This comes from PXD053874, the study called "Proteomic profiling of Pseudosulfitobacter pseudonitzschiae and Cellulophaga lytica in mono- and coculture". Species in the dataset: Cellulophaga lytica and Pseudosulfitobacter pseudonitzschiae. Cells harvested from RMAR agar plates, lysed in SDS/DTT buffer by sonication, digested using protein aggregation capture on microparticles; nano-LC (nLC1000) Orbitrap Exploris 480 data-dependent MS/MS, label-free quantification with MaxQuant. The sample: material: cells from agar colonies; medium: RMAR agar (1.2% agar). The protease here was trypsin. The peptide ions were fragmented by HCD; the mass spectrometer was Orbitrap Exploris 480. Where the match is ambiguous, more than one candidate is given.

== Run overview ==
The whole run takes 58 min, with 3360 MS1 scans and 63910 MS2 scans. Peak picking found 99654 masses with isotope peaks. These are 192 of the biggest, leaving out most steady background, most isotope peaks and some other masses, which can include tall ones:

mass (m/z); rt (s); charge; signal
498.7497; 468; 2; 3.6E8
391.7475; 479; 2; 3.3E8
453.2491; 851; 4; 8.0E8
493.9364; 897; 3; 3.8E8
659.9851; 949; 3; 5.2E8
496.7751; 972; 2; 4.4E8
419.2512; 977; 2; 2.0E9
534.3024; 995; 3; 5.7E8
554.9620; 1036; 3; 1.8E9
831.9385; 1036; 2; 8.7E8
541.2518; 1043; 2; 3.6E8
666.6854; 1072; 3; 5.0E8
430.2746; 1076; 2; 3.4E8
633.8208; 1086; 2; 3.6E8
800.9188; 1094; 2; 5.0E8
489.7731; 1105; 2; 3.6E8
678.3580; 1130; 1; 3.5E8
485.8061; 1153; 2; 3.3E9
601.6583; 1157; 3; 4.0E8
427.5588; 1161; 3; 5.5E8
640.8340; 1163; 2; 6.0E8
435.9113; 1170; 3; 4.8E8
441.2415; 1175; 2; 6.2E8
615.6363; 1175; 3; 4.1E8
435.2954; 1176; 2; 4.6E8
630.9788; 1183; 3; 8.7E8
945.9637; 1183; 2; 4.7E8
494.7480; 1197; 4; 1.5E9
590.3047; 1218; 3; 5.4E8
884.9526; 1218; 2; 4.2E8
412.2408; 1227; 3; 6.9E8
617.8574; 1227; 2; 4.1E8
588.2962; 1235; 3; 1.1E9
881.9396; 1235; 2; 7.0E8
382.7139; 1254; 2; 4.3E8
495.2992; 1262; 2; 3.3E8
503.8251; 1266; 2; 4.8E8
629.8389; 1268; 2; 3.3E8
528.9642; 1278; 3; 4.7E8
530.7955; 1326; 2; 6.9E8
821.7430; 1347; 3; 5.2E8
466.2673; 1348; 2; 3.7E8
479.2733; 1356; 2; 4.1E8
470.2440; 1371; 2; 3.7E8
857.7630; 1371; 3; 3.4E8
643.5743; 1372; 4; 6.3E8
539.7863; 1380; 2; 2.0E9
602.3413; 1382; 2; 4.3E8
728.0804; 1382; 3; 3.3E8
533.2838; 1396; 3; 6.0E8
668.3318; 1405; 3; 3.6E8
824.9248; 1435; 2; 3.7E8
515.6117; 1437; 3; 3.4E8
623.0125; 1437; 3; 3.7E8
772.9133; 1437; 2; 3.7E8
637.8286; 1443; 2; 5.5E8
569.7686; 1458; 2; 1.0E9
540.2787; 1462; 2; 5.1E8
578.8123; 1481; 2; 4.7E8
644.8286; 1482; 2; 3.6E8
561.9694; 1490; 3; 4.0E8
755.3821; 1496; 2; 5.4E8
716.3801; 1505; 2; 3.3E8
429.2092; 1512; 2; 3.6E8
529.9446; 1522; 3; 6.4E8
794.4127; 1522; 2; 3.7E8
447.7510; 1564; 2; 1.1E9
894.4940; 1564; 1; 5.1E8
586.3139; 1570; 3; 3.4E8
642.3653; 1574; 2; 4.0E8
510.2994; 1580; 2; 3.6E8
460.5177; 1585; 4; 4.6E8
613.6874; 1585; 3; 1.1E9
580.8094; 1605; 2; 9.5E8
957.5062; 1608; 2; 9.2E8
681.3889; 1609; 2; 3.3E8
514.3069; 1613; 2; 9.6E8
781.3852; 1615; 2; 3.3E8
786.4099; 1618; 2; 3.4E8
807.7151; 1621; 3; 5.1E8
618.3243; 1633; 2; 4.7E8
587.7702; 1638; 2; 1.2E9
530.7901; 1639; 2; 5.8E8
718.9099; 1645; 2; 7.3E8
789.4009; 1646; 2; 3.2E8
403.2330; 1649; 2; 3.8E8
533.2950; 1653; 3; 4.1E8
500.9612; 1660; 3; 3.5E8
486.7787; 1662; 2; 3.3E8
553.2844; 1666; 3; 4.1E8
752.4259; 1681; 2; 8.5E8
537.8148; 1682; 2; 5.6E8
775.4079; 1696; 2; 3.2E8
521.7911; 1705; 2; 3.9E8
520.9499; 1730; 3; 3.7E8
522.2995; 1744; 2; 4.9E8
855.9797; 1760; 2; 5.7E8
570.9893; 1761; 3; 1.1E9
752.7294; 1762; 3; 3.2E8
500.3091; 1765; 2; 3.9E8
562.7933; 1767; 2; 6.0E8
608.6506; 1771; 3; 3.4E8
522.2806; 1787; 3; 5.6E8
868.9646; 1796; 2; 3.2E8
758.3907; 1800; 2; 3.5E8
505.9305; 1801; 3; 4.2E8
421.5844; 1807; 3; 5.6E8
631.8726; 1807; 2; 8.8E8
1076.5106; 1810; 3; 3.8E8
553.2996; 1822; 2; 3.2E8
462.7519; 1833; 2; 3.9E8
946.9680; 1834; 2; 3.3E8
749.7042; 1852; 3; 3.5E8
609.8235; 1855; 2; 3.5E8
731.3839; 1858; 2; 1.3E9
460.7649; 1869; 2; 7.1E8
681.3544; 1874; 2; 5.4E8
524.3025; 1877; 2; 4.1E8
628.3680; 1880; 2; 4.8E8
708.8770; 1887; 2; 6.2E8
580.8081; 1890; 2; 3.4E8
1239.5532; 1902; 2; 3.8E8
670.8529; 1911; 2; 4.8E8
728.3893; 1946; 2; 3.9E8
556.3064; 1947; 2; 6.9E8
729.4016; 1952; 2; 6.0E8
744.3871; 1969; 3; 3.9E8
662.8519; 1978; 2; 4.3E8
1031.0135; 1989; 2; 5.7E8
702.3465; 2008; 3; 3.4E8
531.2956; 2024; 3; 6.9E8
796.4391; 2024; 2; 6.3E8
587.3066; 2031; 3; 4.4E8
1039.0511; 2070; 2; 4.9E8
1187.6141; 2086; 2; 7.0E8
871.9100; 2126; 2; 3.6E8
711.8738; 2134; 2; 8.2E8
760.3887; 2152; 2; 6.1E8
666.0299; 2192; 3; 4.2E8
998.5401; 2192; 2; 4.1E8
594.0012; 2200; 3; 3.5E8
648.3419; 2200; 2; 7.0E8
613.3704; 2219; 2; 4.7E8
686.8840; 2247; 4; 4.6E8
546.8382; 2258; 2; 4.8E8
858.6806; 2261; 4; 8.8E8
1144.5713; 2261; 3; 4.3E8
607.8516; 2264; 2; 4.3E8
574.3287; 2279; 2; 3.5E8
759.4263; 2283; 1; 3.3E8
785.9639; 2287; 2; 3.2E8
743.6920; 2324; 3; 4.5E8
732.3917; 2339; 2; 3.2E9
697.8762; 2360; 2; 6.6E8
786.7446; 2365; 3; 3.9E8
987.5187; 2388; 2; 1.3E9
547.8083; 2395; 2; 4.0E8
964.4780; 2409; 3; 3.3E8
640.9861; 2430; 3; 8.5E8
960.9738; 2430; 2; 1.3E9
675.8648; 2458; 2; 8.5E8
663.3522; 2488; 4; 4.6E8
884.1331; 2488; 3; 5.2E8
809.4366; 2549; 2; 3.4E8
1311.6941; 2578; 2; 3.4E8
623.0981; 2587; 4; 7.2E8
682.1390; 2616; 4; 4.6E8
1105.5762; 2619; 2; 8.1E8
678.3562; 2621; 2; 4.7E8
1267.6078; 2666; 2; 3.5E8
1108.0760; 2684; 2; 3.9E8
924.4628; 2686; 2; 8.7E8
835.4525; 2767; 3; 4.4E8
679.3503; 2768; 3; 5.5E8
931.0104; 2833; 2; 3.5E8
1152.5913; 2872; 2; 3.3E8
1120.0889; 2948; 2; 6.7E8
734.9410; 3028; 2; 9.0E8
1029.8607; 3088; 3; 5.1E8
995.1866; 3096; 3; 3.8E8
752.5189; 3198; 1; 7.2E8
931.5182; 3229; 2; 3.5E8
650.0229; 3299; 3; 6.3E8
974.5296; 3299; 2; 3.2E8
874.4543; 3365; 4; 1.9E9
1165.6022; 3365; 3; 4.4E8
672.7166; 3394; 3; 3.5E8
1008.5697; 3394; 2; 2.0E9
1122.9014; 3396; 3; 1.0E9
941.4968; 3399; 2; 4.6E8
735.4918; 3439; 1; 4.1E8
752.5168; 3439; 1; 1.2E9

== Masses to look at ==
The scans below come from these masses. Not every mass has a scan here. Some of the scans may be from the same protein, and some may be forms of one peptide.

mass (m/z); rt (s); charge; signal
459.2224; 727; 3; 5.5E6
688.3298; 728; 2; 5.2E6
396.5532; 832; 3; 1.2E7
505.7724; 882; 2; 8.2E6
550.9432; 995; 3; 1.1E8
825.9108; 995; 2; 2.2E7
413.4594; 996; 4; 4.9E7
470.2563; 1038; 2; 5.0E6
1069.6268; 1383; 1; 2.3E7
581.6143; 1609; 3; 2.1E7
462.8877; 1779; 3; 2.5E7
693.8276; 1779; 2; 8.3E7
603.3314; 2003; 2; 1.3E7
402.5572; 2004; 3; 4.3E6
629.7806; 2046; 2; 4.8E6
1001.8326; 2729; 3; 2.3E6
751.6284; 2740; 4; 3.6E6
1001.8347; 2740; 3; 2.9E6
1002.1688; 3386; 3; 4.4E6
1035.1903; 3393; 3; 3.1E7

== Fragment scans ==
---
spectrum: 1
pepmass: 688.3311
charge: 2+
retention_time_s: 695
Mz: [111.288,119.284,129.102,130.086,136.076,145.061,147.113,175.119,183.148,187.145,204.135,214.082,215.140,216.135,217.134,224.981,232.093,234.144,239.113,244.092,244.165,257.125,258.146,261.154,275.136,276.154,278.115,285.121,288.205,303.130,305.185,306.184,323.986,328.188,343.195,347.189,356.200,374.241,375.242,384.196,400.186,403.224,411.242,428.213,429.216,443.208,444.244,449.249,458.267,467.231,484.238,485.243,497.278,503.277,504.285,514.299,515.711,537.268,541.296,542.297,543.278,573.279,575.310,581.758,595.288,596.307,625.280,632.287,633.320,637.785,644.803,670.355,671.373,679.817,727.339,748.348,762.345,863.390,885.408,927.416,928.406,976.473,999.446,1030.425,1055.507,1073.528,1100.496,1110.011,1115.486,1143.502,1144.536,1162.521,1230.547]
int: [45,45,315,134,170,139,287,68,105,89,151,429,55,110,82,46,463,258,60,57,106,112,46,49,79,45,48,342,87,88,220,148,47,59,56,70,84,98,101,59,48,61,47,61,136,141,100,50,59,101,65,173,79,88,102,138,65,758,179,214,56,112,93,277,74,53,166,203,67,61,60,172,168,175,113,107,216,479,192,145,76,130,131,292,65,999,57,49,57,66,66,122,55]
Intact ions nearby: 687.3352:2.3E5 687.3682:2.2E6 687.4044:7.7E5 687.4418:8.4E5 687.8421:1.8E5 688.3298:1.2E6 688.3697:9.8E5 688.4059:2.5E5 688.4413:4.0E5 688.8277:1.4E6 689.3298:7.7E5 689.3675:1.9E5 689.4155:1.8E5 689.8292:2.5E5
What it could be:
1) SGSAPITHYDAEK (confident)
Fragment assignments: {"y1-H2O": 129.102, "y1-NH3": 130.086, "immonium Y": 136.076, "b2": 145.061, "y1": 147.113, "b3-H2O": 214.082, "b3": 232.093, "int TH": 239.113, "y2-H2O": 258.146, "a4": 275.136, "y2": 276.154, "b4-H2O": 285.121, "b4": 303.130, "y3": 347.189, "b5": 400.186, "int PITH": 449.249, "y9²⁺": 537.268, "b7-H2O": 596.307, "y5": 625.280, "y12²⁺": 644.803, "p-NH3²⁺": 679.817, "int PITHYD": 727.339, "y6": 762.345, "y7": 863.390, "y8": 976.473, "y9-H2O": 1055.507, "y9": 1073.528, "b11": 1100.496}
Looks chimeric with: LTYNHDDGNISK, 2+, precursor 688.83. Ions: b2 215.140, y2 234.144, y6 633.320, y7 748.348, y8 885.408, y9 999.446, b9 1030.425, b10 1143.502

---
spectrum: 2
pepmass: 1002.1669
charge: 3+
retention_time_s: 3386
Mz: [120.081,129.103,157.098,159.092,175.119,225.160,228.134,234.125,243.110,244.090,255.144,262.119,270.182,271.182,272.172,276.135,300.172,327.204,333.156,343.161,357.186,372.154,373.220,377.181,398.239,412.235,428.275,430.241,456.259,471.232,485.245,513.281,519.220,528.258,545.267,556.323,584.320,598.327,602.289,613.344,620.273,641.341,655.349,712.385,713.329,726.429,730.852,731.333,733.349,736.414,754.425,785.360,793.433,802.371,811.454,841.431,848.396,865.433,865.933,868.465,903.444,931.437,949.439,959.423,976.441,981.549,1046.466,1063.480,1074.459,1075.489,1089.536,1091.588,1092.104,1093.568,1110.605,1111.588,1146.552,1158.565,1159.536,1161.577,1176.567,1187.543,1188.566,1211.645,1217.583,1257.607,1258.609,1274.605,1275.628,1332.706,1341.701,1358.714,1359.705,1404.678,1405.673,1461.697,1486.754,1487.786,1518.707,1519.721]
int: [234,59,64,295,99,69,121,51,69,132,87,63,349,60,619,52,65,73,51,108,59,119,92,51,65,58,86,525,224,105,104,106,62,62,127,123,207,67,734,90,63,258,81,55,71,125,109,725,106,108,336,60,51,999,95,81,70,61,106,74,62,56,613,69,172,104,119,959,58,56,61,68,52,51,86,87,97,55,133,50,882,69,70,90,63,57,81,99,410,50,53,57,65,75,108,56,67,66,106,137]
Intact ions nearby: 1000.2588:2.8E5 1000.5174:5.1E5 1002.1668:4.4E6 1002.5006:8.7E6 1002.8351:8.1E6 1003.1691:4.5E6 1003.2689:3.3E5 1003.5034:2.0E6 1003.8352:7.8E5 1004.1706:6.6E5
What it could be:
1) GVIWGAGIGGLETFQNEVLNFAEGDGTPR (confident)
Fragment assignments: {"immonium F": 120.081, "a2": 129.103, "b2": 157.098, "immonium W": 159.092, "y1": 175.119, "int LN": 228.134, "int NF-CO": 234.125, "int QN": 243.110, "y2-NH3": 255.144, "int NF": 262.119, "b3": 270.182, "y2": 272.172, "int FQ": 276.135, "int IW": 300.172, "int VLN": 327.204, "int NFA": 333.156, "int NEV": 343.161, "int QNE": 372.154, "y3": 373.220, "int TFQ": 377.181, "y4-H2O": 412.235, "y4": 430.241, "b4": 456.259, "b5": 513.281, "int FQNE": 519.220, "y5": 545.267, "a6": 556.323, "b6": 584.320, "y6": 602.289, "a7": 613.344, "b7": 641.341, "a8": 726.429, "y7": 731.333, "b8-H2O": 736.414, "b8": 754.425, "b9-H2O": 793.433, "y8": 802.371, "b9": 811.454, "b10": 868.465, "y9": 949.439, "b11": 981.549, "y10": 1063.480, "b12": 1110.605, "y11-H2O": 1158.565, "y11-NH3": 1159.536, "y11": 1176.567, "b13": 1211.645, "y12-NH3": 1258.609, "y12": 1275.628, "b14": 1358.714, "y13": 1404.678, "y13 isotope": 1405.673, "y14": 1518.707, "y14 isotope": 1519.721}

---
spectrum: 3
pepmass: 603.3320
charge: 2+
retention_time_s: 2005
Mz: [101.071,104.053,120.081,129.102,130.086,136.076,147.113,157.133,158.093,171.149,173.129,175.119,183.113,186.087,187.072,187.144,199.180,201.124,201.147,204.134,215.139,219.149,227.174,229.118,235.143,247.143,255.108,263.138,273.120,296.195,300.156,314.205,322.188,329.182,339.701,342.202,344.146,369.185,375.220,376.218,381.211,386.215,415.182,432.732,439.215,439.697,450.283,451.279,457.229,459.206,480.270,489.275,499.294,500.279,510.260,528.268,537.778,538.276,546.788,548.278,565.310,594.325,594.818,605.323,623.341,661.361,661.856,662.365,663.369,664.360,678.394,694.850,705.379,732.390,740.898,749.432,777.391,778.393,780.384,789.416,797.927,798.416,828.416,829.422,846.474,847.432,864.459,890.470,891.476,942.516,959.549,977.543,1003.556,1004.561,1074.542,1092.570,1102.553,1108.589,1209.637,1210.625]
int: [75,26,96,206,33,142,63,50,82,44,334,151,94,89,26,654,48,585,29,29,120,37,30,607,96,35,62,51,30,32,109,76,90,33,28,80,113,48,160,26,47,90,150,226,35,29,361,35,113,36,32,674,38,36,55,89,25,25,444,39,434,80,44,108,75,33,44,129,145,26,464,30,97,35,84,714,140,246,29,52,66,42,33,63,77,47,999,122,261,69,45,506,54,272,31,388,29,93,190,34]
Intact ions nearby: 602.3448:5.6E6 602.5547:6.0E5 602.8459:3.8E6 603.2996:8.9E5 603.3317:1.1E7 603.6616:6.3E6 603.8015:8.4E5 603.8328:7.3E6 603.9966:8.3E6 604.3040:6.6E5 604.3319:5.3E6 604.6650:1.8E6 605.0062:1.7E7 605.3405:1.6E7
What it could be:
1) LDLDALDKFR (confident)
Fragment assignments: {"immonium F": 120.081, "y1-NH3": 158.093, "y1": 175.119, "int DA": 187.072, "a2": 201.124, "b2": 229.118, "int LDA": 300.156, "a3": 314.205, "y2": 322.188, "y5²⁺": 339.701, "b3": 342.202, "int DLD": 344.146, "y6²⁺": 375.220, "int DLDA": 415.182, "y7²⁺": 432.732, "b4-H2O": 439.215, "y3": 450.283, "b4": 457.229, "y8-H2O²⁺": 480.270, "y8²⁺": 489.275, "b5-H2O": 510.260, "b5": 528.268, "y9-H2O²⁺": 537.778, "y9-NH3²⁺": 538.276, "y9²⁺": 546.788, "y4-NH3": 548.278, "y4": 565.310, "p-H2O²⁺": 594.325, "p-NH3²⁺": 594.818, "b6-H2O": 623.341, "y5": 678.394, "y6": 749.432, "y7-NH3": 847.432, "y7": 864.459, "y8": 977.543, "y9": 1092.570}
Looks chimeric with: TVILDYLPNR, 2+, precursor 602.34. Ions: y3 386.215, y5 662.365, b6 705.379, y6 777.391, y7 890.470, y8 1003.556

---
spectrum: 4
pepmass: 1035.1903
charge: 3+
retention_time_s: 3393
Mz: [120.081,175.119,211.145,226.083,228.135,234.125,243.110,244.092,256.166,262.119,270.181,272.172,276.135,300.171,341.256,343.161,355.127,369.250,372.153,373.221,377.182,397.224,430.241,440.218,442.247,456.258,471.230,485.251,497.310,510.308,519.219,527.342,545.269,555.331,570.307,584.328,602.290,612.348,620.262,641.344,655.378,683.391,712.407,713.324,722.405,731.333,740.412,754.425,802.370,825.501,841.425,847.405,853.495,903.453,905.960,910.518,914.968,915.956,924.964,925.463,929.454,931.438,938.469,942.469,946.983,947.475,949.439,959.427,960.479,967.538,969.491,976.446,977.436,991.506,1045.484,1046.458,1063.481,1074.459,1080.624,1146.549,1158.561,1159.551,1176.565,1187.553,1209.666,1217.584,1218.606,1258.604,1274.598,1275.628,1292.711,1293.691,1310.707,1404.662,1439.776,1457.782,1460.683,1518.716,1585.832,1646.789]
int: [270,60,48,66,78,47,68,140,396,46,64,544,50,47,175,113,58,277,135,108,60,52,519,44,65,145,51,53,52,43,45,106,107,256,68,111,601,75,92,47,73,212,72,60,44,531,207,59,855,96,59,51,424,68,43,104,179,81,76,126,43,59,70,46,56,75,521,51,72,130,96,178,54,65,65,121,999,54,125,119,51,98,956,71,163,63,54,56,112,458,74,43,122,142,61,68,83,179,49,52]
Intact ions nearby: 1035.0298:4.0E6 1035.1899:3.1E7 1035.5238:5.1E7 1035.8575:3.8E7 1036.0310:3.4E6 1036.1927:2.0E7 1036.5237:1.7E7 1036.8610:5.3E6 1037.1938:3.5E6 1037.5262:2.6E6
Relative to scan 2, this peptide measures about 99.07 Da heavier. Shared peaks include scan 2's y6, y7, y8, y9, y10, y11, y12 and y14. Moved by the same mass: scan 2's b2 to 256.166 (b3 here), b3 to 369.250 (b4 here), b4 to 555.331 (b5 here), b5 to 612.348 (b6 here), b6 to 683.391 (b7 here).
What it could be:
1) VGVIWGAGIGGLETFQNEVLNFAEGDGTPR (confident)
Fragment assignments: {"immonium F": 120.081, "y1": 175.119, "int NE-H2O": 226.083, "int LN": 228.135, "int NF-CO": 234.125, "int QN": 243.110, "int NE": 244.092, "b3": 256.166, "int NF": 262.119, "int GVI": 270.181, "y2": 272.172, "int FQ": 276.135, "int IW": 300.171, "a4": 341.256, "int NEV": 343.161, "b4": 369.250, "int QNE": 372.153, "y3": 373.221, "int TFQ": 377.182, "y4": 430.241, "int GVIW": 456.258, "int FQNE": 519.219, "y5": 545.269, "b5": 555.331, "y6": 602.290, "b6": 612.348, "b7": 683.391, "y7-H2O": 713.324, "b8-H2O": 722.405, "y7": 731.333, "b8": 740.412, "y8": 802.370, "a9": 825.501, "b9": 853.495, "b10": 910.518, "y9": 949.439, "b11": 967.538, "y10-NH3": 1046.458, "y10": 1063.481, "b12": 1080.624, "y11-H2O": 1158.561, "y11-NH3": 1159.551, "y11": 1176.565, "b13": 1209.666, "y12-NH3": 1258.604, "y12": 1275.628, "b14-H2O": 1292.711, "b14": 1310.707, "b15-H2O": 1439.776, "b15": 1457.782, "y14": 1518.716, "b16": 1585.832, "y15": 1646.789}

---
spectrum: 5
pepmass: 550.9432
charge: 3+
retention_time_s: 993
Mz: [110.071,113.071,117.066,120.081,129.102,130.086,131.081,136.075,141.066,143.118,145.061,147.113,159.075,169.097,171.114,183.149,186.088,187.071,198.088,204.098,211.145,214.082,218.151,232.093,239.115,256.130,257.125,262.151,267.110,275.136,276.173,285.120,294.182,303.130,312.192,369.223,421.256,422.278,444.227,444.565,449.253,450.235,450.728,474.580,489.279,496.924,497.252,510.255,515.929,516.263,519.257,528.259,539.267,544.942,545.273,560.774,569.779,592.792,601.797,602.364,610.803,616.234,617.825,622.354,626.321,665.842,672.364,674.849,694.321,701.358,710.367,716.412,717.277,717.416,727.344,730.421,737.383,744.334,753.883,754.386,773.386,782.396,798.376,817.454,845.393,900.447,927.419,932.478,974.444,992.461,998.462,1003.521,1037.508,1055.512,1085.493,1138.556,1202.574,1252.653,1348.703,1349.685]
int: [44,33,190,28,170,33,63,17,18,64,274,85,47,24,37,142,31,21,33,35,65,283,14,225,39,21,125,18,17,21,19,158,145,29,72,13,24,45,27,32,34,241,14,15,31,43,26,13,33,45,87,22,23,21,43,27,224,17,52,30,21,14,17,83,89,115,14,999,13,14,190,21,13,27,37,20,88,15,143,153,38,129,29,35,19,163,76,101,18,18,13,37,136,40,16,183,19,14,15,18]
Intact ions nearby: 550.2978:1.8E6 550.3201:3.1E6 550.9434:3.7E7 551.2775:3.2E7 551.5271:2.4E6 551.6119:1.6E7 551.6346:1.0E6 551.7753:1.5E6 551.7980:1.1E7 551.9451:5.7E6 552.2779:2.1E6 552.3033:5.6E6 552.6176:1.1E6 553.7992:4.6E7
Relative to scan 1, this peptide measures about 275.16 Da heavier. Recurring here: scan 1's b2, b3, b4 and y1. Shifted by that mass, divided by the ion's charge: that scan's y3 to 622.354 (y5 here), y5 to 900.447 (y7 here), y6 to 1037.508 (y8 here), y7 to 1138.556 (y9 here), y9²⁺ to 674.849 (y11²⁺ here).
What it could be:
1) SGSAPITHYDAEKFK (confident)
Fragment assignments: {"immonium H": 110.071, "a2": 117.066, "immonium F": 120.081, "y1-H2O": 129.102, "y1-NH3": 130.086, "int SA-CO": 131.081, "immonium Y": 136.075, "int SA-H2O": 141.066, "b2": 145.061, "y1": 147.113, "int SA": 159.075, "int AP": 169.097, "int PI-CO": 183.149, "int DA": 187.071, "a3": 204.098, "int PI": 211.145, "b3-H2O": 214.082, "b3": 232.093, "int TH": 239.115, "int SAP": 256.130, "a4": 275.136, "y2-H2O": 276.173, "b4-H2O": 285.120, "y2": 294.182, "b4": 303.130, "int PIT": 312.192, "y3": 422.278, "int PITH": 449.253, "y7²⁺": 450.728, "y8-H2O²⁺": 510.255, "y8²⁺": 519.257, "p-H2O³⁺": 544.942, "y9-H2O²⁺": 560.774, "y9²⁺": 569.779, "y5": 622.354, "y10²⁺": 626.321, "y11-H2O²⁺": 665.842, "y11²⁺": 674.849, "y12-H2O²⁺": 701.358, "y12²⁺": 710.367, "int PITHYD": 727.344, "y6": 737.383, "y13²⁺": 753.883, "y13²⁺ isotope": 754.386, "y14-H2O²⁺": 773.386, "y14²⁺": 782.396, "y7": 900.447, "y8": 1037.508, "y9": 1138.556}

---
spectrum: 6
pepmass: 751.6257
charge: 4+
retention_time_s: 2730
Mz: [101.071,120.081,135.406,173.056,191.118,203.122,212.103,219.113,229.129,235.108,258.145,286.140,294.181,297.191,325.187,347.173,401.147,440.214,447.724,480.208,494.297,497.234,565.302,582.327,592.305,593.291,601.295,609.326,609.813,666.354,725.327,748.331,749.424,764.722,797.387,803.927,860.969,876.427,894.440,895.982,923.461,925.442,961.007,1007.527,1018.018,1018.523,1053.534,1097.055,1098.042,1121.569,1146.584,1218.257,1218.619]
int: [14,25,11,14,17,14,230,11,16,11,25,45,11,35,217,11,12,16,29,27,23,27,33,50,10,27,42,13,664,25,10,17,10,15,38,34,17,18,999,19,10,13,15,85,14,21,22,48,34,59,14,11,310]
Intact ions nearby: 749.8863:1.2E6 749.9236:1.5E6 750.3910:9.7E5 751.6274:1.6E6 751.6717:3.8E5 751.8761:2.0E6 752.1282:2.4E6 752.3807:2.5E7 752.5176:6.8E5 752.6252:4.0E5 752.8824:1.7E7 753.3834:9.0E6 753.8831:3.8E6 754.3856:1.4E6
What it could be:
1) FAQYAMVSADEAIADSKLDLDALDKFR (fairly confident)
Fragment assignments: {"immonium Q": 101.071, "immonium F": 120.081, "a2": 191.118, "b2": 219.113, "b3": 347.173, "y4": 565.302, "y6": 749.424, "y21³⁺": 764.722, "y14²⁺": 803.927, "y16²⁺": 895.982, "y18²⁺": 1018.018, "y18²⁺ isotope": 1018.523, "y19²⁺": 1053.534, "y20²⁺": 1097.055, "y21²⁺": 1146.584}
Looks chimeric with: DGLPNIPGMDSLFK, 2+, precursor 752.38. Ions: b2 173.056, b3 286.140, y2 294.181, y4 494.297, b5 497.234, y5 609.326, y7 797.387, y8 894.440, y10 1121.569, y11 1218.619

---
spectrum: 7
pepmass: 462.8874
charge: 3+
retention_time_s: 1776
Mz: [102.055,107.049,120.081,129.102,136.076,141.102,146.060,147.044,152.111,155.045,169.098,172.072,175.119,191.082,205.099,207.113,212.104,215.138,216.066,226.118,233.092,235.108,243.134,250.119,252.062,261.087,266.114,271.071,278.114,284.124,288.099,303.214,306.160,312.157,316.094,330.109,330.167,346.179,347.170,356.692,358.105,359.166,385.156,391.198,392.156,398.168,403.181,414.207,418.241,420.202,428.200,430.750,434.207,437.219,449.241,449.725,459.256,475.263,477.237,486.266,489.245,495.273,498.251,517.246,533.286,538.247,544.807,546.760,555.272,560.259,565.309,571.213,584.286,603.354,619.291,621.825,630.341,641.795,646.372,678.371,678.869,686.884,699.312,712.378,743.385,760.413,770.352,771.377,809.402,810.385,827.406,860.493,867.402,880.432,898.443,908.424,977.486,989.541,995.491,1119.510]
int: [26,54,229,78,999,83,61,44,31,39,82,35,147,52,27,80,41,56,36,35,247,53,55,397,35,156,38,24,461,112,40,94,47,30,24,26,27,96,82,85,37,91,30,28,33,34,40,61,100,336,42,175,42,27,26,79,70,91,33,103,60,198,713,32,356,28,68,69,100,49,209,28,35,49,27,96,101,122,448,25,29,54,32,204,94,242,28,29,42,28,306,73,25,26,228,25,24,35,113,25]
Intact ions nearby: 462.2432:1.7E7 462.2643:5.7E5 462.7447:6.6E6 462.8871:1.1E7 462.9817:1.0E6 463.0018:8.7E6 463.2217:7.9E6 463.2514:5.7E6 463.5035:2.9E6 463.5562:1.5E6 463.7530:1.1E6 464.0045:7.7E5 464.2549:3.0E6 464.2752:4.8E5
What it could be:
1) NYNPADFFDRK (confident)
Fragment assignments: {"immonium F": 120.081, "y1-H2O": 129.102, "immonium Y": 136.076, "int PA-CO": 141.102, "y2²⁺": 152.111, "int PA": 169.098, "int NP": 212.104, "a2": 250.119, "b2-NH3": 261.087, "b2": 278.114, "int PAD": 284.124, "y2": 303.214, "y5²⁺": 356.692, "b3": 392.156, "int NPAD": 398.168, "y6²⁺": 414.207, "y3": 418.241, "y7²⁺": 449.725, "y8-H2O²⁺": 489.245, "y8²⁺": 498.251, "y9-NH3²⁺": 546.760, "y9²⁺": 555.272, "y4": 565.309, "y5": 712.378, "y6-H2O": 809.402, "y6-NH3": 810.385, "y6": 827.406, "y7-H2O": 880.432, "y7": 898.443, "y8-H2O": 977.486, "y8": 995.491}
Looks chimeric with: YNLLNMR, 2+, precursor 462.24. Ions: y1 175.119, y2 306.160, b3 391.198, y3 420.202, y4 533.286, y5 646.372, y6 760.413

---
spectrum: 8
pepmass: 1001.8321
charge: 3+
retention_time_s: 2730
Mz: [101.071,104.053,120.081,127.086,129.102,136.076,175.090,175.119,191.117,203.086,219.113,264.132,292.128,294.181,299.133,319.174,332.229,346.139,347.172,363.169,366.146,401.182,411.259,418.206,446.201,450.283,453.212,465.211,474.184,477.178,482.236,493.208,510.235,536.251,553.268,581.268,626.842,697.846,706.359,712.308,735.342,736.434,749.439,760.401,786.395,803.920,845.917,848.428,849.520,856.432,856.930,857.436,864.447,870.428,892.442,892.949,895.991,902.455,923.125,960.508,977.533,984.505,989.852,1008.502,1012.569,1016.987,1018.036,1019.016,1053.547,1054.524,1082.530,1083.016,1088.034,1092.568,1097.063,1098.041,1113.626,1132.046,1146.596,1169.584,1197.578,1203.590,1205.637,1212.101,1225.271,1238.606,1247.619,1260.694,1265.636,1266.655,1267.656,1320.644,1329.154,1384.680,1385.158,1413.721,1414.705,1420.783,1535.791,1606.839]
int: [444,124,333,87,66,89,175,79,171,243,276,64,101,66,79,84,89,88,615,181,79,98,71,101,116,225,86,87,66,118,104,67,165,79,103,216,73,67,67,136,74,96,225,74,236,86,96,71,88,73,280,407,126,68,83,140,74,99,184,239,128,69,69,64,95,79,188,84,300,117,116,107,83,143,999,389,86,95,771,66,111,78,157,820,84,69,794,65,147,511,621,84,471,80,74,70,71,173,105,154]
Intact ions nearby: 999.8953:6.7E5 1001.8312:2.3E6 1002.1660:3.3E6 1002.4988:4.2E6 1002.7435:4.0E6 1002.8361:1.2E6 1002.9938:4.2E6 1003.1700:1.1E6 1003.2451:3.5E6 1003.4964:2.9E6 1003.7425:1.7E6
The same neutral mass as scan 6, in a different charge state and at about the same time. The peaks in common include that scan's b3, y6, y14²⁺, y16²⁺, y18²⁺, y19²⁺, y20²⁺ and y21²⁺.
What it could be:
1) FAQYAMVSADEAIADSKLDLDALDKFR (confident)
Fragment assignments: {"immonium Q": 101.071, "immonium M": 104.053, "immonium F": 120.081, "immonium Y": 136.076, "y1": 175.119, "a2": 191.117, "b2": 219.113, "int QY-CO": 264.132, "int QY": 292.128, "a3": 319.174, "b3": 347.172, "int AQY": 363.169, "int YAM": 366.146, "y3": 450.283, "a4": 482.236, "b4-NH3": 493.208, "b4": 510.235, "b5": 581.268, "b6": 712.308, "y6": 749.439, "y14²⁺": 803.920, "y7": 864.447, "y16²⁺": 895.991, "y17²⁺": 960.508, "y8": 977.533, "y18²⁺": 1018.036, "y19²⁺": 1053.547, "y20-H2O²⁺": 1088.034, "y9": 1092.568, "y20²⁺": 1097.063, "y21²⁺": 1146.596, "y22-NH3²⁺": 1203.590, "y10": 1205.637, "y22²⁺": 1212.101, "y23-H2O²⁺": 1238.606, "y23²⁺": 1247.619, "y24-NH3²⁺": 1320.644, "y24²⁺": 1329.154, "y25-NH3²⁺": 1384.680, "y12": 1420.783, "y13": 1535.791, "y14": 1606.839}
Looks chimeric with: AMMPTLVGLDKENNVMVMNDLGNGSDFTYLYQLGKK, 4+, precursor 1002.49. Ions: b2 203.086, y3 332.229, y6 736.434, y7 849.520, y9 1113.626, y10 1260.694

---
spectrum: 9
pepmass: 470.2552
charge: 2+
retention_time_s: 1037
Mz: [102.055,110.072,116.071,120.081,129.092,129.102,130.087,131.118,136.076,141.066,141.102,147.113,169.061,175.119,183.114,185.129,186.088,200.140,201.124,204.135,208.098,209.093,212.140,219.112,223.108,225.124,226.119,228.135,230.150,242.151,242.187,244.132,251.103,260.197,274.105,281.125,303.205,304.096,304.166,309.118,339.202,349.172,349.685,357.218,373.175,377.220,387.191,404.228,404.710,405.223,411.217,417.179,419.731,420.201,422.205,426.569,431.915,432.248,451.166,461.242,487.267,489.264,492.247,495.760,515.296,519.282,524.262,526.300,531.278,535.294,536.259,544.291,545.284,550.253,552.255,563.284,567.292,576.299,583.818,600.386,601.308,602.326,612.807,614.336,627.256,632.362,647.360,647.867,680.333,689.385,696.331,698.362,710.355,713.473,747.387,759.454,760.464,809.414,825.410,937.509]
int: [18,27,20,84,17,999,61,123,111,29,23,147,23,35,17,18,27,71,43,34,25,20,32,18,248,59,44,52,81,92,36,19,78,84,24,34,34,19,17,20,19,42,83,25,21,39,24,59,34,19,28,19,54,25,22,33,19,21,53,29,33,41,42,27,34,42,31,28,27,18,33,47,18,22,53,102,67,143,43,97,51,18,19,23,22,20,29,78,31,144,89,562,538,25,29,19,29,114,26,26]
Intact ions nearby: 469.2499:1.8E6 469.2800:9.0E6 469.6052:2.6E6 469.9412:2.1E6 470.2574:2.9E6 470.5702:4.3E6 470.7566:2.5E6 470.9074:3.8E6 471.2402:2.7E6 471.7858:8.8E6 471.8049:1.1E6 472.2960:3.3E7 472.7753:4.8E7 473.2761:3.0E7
What it could be:
1) TKFACELK (fairly confident)
Fragment assignments: {"immonium E": 102.055, "immonium F": 120.081, "y1-H2O": 129.102, "y1-NH3": 130.087, "y1": 147.113, "b2-H2O": 212.140, "b2": 230.150, "y2-H2O": 242.187, "y2": 260.197, "int ACE": 304.096, "b3": 377.220, "y7-NH3²⁺": 411.217, "int ACEL": 417.179, "y7²⁺": 419.731, "int FACE": 451.166, "p-H2O²⁺": 461.242, "y4": 492.247, "y5": 563.284, "y6": 710.355}

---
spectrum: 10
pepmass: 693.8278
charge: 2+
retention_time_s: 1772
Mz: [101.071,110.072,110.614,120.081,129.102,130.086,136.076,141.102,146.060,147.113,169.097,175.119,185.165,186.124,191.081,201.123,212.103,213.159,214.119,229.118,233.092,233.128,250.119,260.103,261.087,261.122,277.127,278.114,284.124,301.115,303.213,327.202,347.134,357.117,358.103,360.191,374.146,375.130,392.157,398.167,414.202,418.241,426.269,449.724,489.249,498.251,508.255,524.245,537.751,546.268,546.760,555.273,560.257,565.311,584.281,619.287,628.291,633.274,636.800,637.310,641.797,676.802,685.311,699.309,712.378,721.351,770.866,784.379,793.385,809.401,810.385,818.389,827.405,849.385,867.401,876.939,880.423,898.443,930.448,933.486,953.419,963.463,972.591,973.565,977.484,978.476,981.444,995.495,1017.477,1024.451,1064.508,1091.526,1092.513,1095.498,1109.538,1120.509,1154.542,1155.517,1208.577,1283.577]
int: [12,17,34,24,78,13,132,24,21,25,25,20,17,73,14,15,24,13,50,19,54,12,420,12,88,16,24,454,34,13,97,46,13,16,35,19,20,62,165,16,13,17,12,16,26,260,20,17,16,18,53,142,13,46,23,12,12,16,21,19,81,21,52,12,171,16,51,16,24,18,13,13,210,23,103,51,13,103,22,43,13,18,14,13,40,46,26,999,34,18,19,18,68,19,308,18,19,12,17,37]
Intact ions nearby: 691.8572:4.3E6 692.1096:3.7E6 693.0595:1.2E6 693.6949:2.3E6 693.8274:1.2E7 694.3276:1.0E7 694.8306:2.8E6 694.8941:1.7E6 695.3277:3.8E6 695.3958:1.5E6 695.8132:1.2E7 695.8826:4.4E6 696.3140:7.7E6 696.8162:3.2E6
The same neutral mass as scan 7, at another charge and at about the same time. Shared peaks include scan 7's y5, y6, y6²⁺, y7, y7²⁺, y8, y8²⁺ and y9²⁺.
What it could be:
1) NYNPADFFDRK (confident)
Fragment assignments: {"immonium F": 120.081, "y1-H2O": 129.102, "y1-NH3": 130.086, "immonium Y": 136.076, "int PA-CO": 141.102, "y1": 147.113, "int PA": 169.097, "int NP": 212.103, "a2": 250.119, "b2-H2O": 260.103, "b2-NH3": 261.087, "b2": 278.114, "int PAD": 284.124, "y2": 303.213, "b3-H2O": 374.146, "b3-NH3": 375.130, "b3": 392.157, "int NPAD": 398.167, "y6²⁺": 414.202, "y3": 418.241, "y7²⁺": 449.724, "y8-H2O²⁺": 489.249, "y8²⁺": 498.251, "y9-H2O²⁺": 546.268, "y9-NH3²⁺": 546.760, "y9²⁺": 555.273, "y4": 565.311, "y10-NH3²⁺": 628.291, "y10²⁺": 636.800, "p-NH3²⁺": 685.311, "y5": 712.378, "y6-H2O": 809.401, "y6-NH3": 810.385, "y6": 827.405, "y7": 898.443, "y8-H2O": 977.484, "y8-NH3": 978.476, "y8": 995.495, "y9-H2O": 1091.526, "y9-NH3": 1092.513, "y9": 1109.538}
Looks chimeric with: NVLVIGSELHSHGLDMTTR, 3+, precursor 693.69. Ions: y1 175.119, b2 214.119, b3 327.202, b4 426.269, y4 508.255, y7 793.385, y8 930.448, y9 1017.477, y10 1154.542

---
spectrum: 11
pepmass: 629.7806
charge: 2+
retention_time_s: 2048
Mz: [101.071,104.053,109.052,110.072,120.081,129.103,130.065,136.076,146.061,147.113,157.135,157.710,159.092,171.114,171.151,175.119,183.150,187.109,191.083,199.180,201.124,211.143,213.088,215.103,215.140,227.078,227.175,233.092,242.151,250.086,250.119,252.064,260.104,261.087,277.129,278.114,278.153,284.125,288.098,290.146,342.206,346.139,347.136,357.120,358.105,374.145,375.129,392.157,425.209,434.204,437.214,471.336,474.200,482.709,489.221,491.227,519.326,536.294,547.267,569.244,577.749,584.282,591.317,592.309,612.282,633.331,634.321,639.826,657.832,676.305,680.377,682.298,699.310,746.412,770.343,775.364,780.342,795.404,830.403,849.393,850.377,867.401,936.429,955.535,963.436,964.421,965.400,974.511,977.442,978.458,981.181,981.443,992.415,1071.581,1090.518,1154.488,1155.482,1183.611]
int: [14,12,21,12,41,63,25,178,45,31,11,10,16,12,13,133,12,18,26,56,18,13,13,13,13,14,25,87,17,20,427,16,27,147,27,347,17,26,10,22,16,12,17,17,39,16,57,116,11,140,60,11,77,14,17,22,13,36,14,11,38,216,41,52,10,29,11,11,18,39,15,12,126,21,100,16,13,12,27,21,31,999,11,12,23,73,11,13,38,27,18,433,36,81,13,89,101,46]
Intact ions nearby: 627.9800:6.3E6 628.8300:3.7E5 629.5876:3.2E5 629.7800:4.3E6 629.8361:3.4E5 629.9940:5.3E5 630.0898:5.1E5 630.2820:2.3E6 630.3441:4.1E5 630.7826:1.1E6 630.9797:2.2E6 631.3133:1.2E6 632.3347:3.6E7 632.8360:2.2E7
Relative to scan 7, this peptide measures about 128.09 Da lighter. Shared peaks include scan 7's b2 and b3. Moved by the same mass: that scan's y2 to 175.119 (y1 here), y3 to 290.146 (y2 here), y4 to 437.214 (y3 here), y5 to 584.282 (y4 here), y6 to 699.310 (y5 here).
What it could be:
1) NYNPADFFDR (confident)
Fragment assignments: {"immonium F": 120.081, "immonium Y": 136.076, "y1": 175.119, "a2": 250.119, "b2-H2O": 260.104, "b2-NH3": 261.087, "b2": 278.114, "int PAD": 284.125, "y2": 290.146, "b3-H2O": 374.145, "b3-NH3": 375.129, "b3": 392.157, "y7²⁺": 434.204, "y3": 437.214, "y8-NH3²⁺": 482.709, "y8²⁺": 491.227, "y4": 584.282, "y5": 699.310, "y6": 770.343, "y7-H2O": 849.393, "y7-NH3": 850.377, "y7": 867.401, "y8-H2O": 963.436, "y8-NH3": 964.421, "y8": 981.443}

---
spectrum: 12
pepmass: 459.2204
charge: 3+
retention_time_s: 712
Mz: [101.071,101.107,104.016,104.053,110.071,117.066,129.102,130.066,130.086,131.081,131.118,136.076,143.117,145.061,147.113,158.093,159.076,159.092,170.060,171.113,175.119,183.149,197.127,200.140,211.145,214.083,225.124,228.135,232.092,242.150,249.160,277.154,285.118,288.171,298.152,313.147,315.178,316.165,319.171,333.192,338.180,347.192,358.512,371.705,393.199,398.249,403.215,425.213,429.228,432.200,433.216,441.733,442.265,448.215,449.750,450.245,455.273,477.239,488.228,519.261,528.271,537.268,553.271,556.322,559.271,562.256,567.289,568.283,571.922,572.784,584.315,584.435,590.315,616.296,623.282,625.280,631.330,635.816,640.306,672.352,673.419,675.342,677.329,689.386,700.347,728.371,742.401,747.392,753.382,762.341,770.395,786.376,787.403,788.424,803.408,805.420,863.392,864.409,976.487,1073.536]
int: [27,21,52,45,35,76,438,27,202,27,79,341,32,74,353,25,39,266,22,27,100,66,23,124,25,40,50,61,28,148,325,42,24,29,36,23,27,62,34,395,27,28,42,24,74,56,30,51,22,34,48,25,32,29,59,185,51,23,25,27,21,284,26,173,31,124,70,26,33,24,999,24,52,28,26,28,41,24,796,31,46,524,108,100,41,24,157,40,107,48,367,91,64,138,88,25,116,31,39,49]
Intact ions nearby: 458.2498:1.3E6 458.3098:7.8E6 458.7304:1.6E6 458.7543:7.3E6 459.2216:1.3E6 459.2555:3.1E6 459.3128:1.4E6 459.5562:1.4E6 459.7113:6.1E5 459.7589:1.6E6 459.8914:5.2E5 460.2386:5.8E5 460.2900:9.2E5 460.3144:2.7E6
Same neutral mass as scan 1, at another charge and at about the same time. The peaks in common include scan 1's y1, y3, y5, y6, y7, y8, y9 and y9²⁺.
What it could be:
1) SGSAPITHYDAEK (confident)
Fragment assignments: {"immonium K": 101.107, "immonium H": 110.071, "a2": 117.066, "y1-H2O": 129.102, "y2-NH3²⁺": 130.066, "y1-NH3": 130.086, "immonium Y": 136.076, "b2": 145.061, "y1": 147.113, "b3-H2O": 214.083, "b3": 232.092, "b4-H2O": 285.118, "y5²⁺": 313.147, "y3": 347.192, "y7²⁺": 432.200, "y9-H2O²⁺": 528.271, "y9²⁺": 537.268, "y10²⁺": 572.784, "y11²⁺": 616.296, "y5": 625.280, "y12-H2O²⁺": 635.816, "y6": 762.341, "y7": 863.392, "y8": 976.487, "y9": 1073.536}
Looks chimeric with: RIQGEWK, 2+, precursor 458.75. Ions: y2 333.192, b3 398.249, b4 455.273, b5 584.315, b6 770.395

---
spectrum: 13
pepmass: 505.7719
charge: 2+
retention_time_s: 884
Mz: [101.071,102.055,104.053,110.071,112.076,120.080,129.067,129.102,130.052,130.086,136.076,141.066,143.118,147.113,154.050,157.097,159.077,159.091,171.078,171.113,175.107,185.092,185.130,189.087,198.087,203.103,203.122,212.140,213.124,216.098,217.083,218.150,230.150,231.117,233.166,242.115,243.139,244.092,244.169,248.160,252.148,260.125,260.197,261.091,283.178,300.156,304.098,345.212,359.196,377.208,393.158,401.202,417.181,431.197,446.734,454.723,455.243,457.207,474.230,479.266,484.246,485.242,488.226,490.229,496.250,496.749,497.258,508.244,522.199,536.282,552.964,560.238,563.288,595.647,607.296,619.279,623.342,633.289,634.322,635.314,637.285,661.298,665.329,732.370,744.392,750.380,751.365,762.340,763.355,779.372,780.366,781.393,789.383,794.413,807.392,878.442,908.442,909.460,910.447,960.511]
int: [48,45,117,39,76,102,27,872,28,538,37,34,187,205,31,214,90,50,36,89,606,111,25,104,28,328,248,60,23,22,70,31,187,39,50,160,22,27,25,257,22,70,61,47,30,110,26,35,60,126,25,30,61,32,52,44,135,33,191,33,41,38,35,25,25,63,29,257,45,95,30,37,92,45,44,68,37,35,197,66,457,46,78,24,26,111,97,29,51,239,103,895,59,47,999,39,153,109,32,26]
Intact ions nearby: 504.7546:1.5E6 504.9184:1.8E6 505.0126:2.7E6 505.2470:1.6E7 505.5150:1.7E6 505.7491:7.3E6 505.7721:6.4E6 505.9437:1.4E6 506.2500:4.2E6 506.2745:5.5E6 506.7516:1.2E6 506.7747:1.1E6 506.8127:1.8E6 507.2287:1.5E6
Relative to scan 9, the neutral mass is about 71.03 Da heavier. Recurring here: that scan's b2, y1 and y2. Shifted by that mass, divided by the ion's charge: that scan's y4 to 563.288, y5 to 634.322, y6 to 781.393, y7²⁺ to 455.243.
What it could be:
1) TKFAC[+71.0371]ELK (fairly confident)
Fragment assignments: {"immonium E": 102.055, "immonium F": 120.080, "y1-H2O": 129.102, "y1-NH3": 130.086, "y1": 147.113, "b2-H2O": 212.140, "b2-NH3": 213.124, "b2": 230.150, "y2": 260.197, "int FAC[+71.0371]": 393.158, "int C[+71.0371]EL": 417.181, "y7-NH3²⁺": 446.734, "y7²⁺": 455.243, "p-NH3²⁺": 497.258, "int FAC[+71.0371]E": 522.199, "y4": 563.288, "y5": 634.322, "y6": 781.393}
Looks chimeric with: TTGIEMETK, 2+, precursor 505.25. Ions: b2 203.103, y2 248.160, b3 260.125, y4 508.244, b6 633.289, y5 637.285, y7 807.392, y8 908.442

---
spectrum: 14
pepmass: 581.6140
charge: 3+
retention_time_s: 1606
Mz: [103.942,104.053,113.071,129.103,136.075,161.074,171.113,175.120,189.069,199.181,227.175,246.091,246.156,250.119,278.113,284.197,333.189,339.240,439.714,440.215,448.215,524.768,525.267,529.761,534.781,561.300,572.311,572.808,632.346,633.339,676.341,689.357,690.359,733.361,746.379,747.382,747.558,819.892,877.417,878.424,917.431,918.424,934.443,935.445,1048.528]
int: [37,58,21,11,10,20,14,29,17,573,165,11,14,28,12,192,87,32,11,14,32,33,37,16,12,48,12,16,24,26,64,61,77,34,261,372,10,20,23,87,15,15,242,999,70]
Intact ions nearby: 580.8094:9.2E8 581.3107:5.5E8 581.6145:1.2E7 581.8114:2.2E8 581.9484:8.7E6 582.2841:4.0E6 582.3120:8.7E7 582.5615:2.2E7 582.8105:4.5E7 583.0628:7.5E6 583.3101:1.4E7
Against scan 10, this peptide measures about 356.18 Da heavier. Shared peaks include scan 10's b2. Shifted by that mass, divided by the ion's charge: that scan's y8²⁺ to 676.341 (y11²⁺ here), y9²⁺ to 733.361 (y12²⁺ here).
What it could be:
1) NYNPADFFDRKEAR (leaning)
Fragment assignments: {"immonium Y": 136.075, "y1": 175.120, "y2": 246.156, "a2": 250.119, "b2": 278.113, "y8²⁺": 534.781, "y11²⁺": 676.341, "y12²⁺": 733.361}
Looks chimeric with: IIGMGGALDSAR, 2+, precursor 580.81. Ions: b2 227.175, b3 284.197, y3 333.189, y4 448.215, y5 561.300, y7 689.357, y8 746.379, y9 877.417, y10 934.443

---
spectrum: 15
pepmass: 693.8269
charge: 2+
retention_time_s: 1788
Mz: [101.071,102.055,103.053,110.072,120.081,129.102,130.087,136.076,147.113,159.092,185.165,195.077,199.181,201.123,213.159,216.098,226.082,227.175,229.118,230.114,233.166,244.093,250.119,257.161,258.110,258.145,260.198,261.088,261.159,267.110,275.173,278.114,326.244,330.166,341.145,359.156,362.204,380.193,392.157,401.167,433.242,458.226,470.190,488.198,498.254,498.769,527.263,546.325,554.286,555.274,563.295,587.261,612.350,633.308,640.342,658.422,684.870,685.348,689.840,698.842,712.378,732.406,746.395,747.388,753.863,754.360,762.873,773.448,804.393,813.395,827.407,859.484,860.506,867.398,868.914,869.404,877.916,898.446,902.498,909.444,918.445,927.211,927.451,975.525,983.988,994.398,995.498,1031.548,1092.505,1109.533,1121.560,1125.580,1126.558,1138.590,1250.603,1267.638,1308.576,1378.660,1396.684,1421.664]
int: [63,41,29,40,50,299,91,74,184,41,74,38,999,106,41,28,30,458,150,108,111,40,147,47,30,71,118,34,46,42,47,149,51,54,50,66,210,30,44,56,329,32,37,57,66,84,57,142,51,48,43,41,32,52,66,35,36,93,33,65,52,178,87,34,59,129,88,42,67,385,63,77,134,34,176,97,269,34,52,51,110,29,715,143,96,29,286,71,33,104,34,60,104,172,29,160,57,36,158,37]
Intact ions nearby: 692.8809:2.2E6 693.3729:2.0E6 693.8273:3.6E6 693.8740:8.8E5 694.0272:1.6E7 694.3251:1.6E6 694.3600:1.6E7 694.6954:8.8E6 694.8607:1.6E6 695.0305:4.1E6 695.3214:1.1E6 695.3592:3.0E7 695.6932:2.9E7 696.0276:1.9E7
Same neutral mass as scan 7, at another charge and at about the same time. The peaks in common include that scan's b2, b3, y5, y6, y7, y8, y8²⁺ and y9²⁺.
What it could be:
1) NYNPADFFDRK (fairly confident)
Fragment assignments: {"immonium F": 120.081, "y1-H2O": 129.102, "y1-NH3": 130.087, "immonium Y": 136.076, "y1": 147.113, "a2": 250.119, "b2-NH3": 261.088, "b2": 278.114, "b3": 392.157, "y8²⁺": 498.254, "y9²⁺": 555.274, "y5": 712.378, "y6": 827.407, "y7": 898.446, "y8": 995.498, "y9-NH3": 1092.505, "y9": 1109.533}
Looks chimeric with: IIVETQEEYDKWIASQK, 3+, precursor 694.03. Ions: b2 227.175, y2 275.173, b3 326.244, y3 362.204, y4 433.242, y5 546.325, y6 732.406, y7 860.506, y8 975.525, y9 1138.590, y10 1267.638, y11 1396.684

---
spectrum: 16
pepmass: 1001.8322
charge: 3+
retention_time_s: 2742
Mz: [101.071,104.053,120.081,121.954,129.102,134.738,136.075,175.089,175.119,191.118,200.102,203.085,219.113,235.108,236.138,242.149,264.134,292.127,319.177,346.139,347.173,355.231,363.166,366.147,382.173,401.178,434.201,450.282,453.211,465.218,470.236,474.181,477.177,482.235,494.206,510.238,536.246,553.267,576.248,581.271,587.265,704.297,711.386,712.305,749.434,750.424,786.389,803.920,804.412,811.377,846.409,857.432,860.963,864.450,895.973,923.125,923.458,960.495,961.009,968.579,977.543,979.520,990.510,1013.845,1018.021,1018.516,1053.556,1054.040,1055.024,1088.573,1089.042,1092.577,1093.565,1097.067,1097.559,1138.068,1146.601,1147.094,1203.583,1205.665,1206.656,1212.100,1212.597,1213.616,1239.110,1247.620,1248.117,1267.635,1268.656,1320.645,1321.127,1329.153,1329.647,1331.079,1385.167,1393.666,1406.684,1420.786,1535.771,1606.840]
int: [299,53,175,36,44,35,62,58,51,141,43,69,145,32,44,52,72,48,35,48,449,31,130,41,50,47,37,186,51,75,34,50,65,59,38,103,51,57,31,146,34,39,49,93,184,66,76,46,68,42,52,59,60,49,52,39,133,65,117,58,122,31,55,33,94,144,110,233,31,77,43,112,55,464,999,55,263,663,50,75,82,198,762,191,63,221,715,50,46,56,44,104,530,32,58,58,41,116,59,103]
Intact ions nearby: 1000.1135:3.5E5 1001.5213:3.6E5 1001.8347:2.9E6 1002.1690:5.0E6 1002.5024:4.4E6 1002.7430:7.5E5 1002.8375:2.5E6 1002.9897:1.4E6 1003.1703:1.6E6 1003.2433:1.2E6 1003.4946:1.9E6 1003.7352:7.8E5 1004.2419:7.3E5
The same precursor as scan 8 and at about the same time. Shared peaks include that scan's y17²⁺, y18²⁺, y19²⁺, y20²⁺, y21²⁺, y22²⁺, y23²⁺ and y24²⁺.
What it could be:
1) FAQYAMVSADEAIADSKLDLDALDKFR (confident)
Fragment assignments: {"immonium Q": 101.071, "immonium M": 104.053, "immonium F": 120.081, "immonium Y": 136.075, "y1": 175.119, "a2": 191.118, "b2": 219.113, "a3": 319.177, "b3": 347.173, "int AQY": 363.166, "int YAM": 366.147, "int AQYA": 434.201, "y3": 450.282, "int YAMV": 465.218, "int QYAM": 494.206, "b4": 510.238, "b5": 581.271, "b6": 712.305, "y6": 749.434, "y14²⁺": 803.920, "b7": 811.377, "y7": 864.450, "y16²⁺": 895.973, "y17²⁺": 960.495, "y8": 977.543, "y18²⁺": 1018.021, "y18²⁺ isotope": 1018.516, "y19²⁺": 1053.556, "y9": 1092.577, "y20²⁺": 1097.067, "y21-NH3²⁺": 1138.068, "y21²⁺": 1146.601, "y21²⁺ isotope": 1147.094, "y22-NH3²⁺": 1203.583, "y10": 1205.665, "y22²⁺": 1212.100, "y23-NH3²⁺": 1239.110, "y23²⁺": 1247.620, "y24-NH3²⁺": 1320.645, "y24²⁺": 1329.153, "b26-NH3²⁺": 1406.684, "y12": 1420.786, "y14": 1606.840}

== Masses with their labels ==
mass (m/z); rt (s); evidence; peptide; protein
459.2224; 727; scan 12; SGSAPITHYDAEK; 3-oxoacyl-[acyl-carrier-protein] synthase 2 (F0RGQ2)
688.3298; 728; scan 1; SGSAPITHYDAEK; 3-oxoacyl-[acyl-carrier-protein] synthase 2 (F0RGQ2)
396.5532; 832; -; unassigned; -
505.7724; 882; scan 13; TKFAC[+71.0371]ELK; 3-oxoacyl-[acyl-carrier-protein] synthase 2 (F0RGQ2)
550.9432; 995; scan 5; SGSAPITHYDAEKFK; 3-oxoacyl-[acyl-carrier-protein] synthase 2 (F0RGQ2)
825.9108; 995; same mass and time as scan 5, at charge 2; SGSAPITHYDAEKFK; 3-oxoacyl-[acyl-carrier-protein] synthase 2 (F0RGQ2)
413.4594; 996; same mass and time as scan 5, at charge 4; SGSAPITHYDAEKFK; 3-oxoacyl-[acyl-carrier-protein] synthase 2 (F0RGQ2)
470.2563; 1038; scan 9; TKFACELK; 3-oxoacyl-[acyl-carrier-protein] synthase 2 (F0RGQ2)
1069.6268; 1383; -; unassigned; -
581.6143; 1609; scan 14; NYNPADFFDRKEAR (uncertain); 3-oxoacyl-[acyl-carrier-protein] synthase 2 (F0RGQ2), if the peptide is right
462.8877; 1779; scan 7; NYNPADFFDRK; 3-oxoacyl-[acyl-carrier-protein] synthase 2 (F0RGQ2)
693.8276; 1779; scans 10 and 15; NYNPADFFDRK; 3-oxoacyl-[acyl-carrier-protein] synthase 2 (F0RGQ2)
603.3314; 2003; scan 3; LDLDALDKFR; 3-oxoacyl-[acyl-carrier-protein] synthase 2 (F0RGQ2)
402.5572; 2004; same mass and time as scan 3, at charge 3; LDLDALDKFR; 3-oxoacyl-[acyl-carrier-protein] synthase 2 (F0RGQ2)
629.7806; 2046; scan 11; NYNPADFFDR; 3-oxoacyl-[acyl-carrier-protein] synthase 2 (F0RGQ2)
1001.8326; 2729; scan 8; FAQYAMVSADEAIADSKLDLDALDKFR; 3-oxoacyl-[acyl-carrier-protein] synthase 2 (F0RGQ2)
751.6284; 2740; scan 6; FAQYAMVSADEAIADSKLDLDALDKFR; 3-oxoacyl-[acyl-carrier-protein] synthase 2 (F0RGQ2)
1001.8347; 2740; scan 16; FAQYAMVSADEAIADSKLDLDALDKFR; 3-oxoacyl-[acyl-carrier-protein] synthase 2 (F0RGQ2)
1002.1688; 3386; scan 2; GVIWGAGIGGLETFQNEVLNFAEGDGTPR; 3-oxoacyl-[acyl-carrier-protein] synthase 2 (F0RGQ2)
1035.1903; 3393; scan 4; VGVIWGAGIGGLETFQNEVLNFAEGDGTPR; 3-oxoacyl-[acyl-carrier-protein] synthase 2 (F0RGQ2)

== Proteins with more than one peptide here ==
- Scans 1, 2, 3, 4, 5, 6, 7, 8, 9, 10, 11, 12, 13, 15 and 16: 9 peptides of 3-oxoacyl-[acyl-carrier-protein] synthase 2 (Celly_1253, F0RGQ2). These scans cover residues 33-66 and 74-130 of its 416 residues. Scan 14 may belong here too.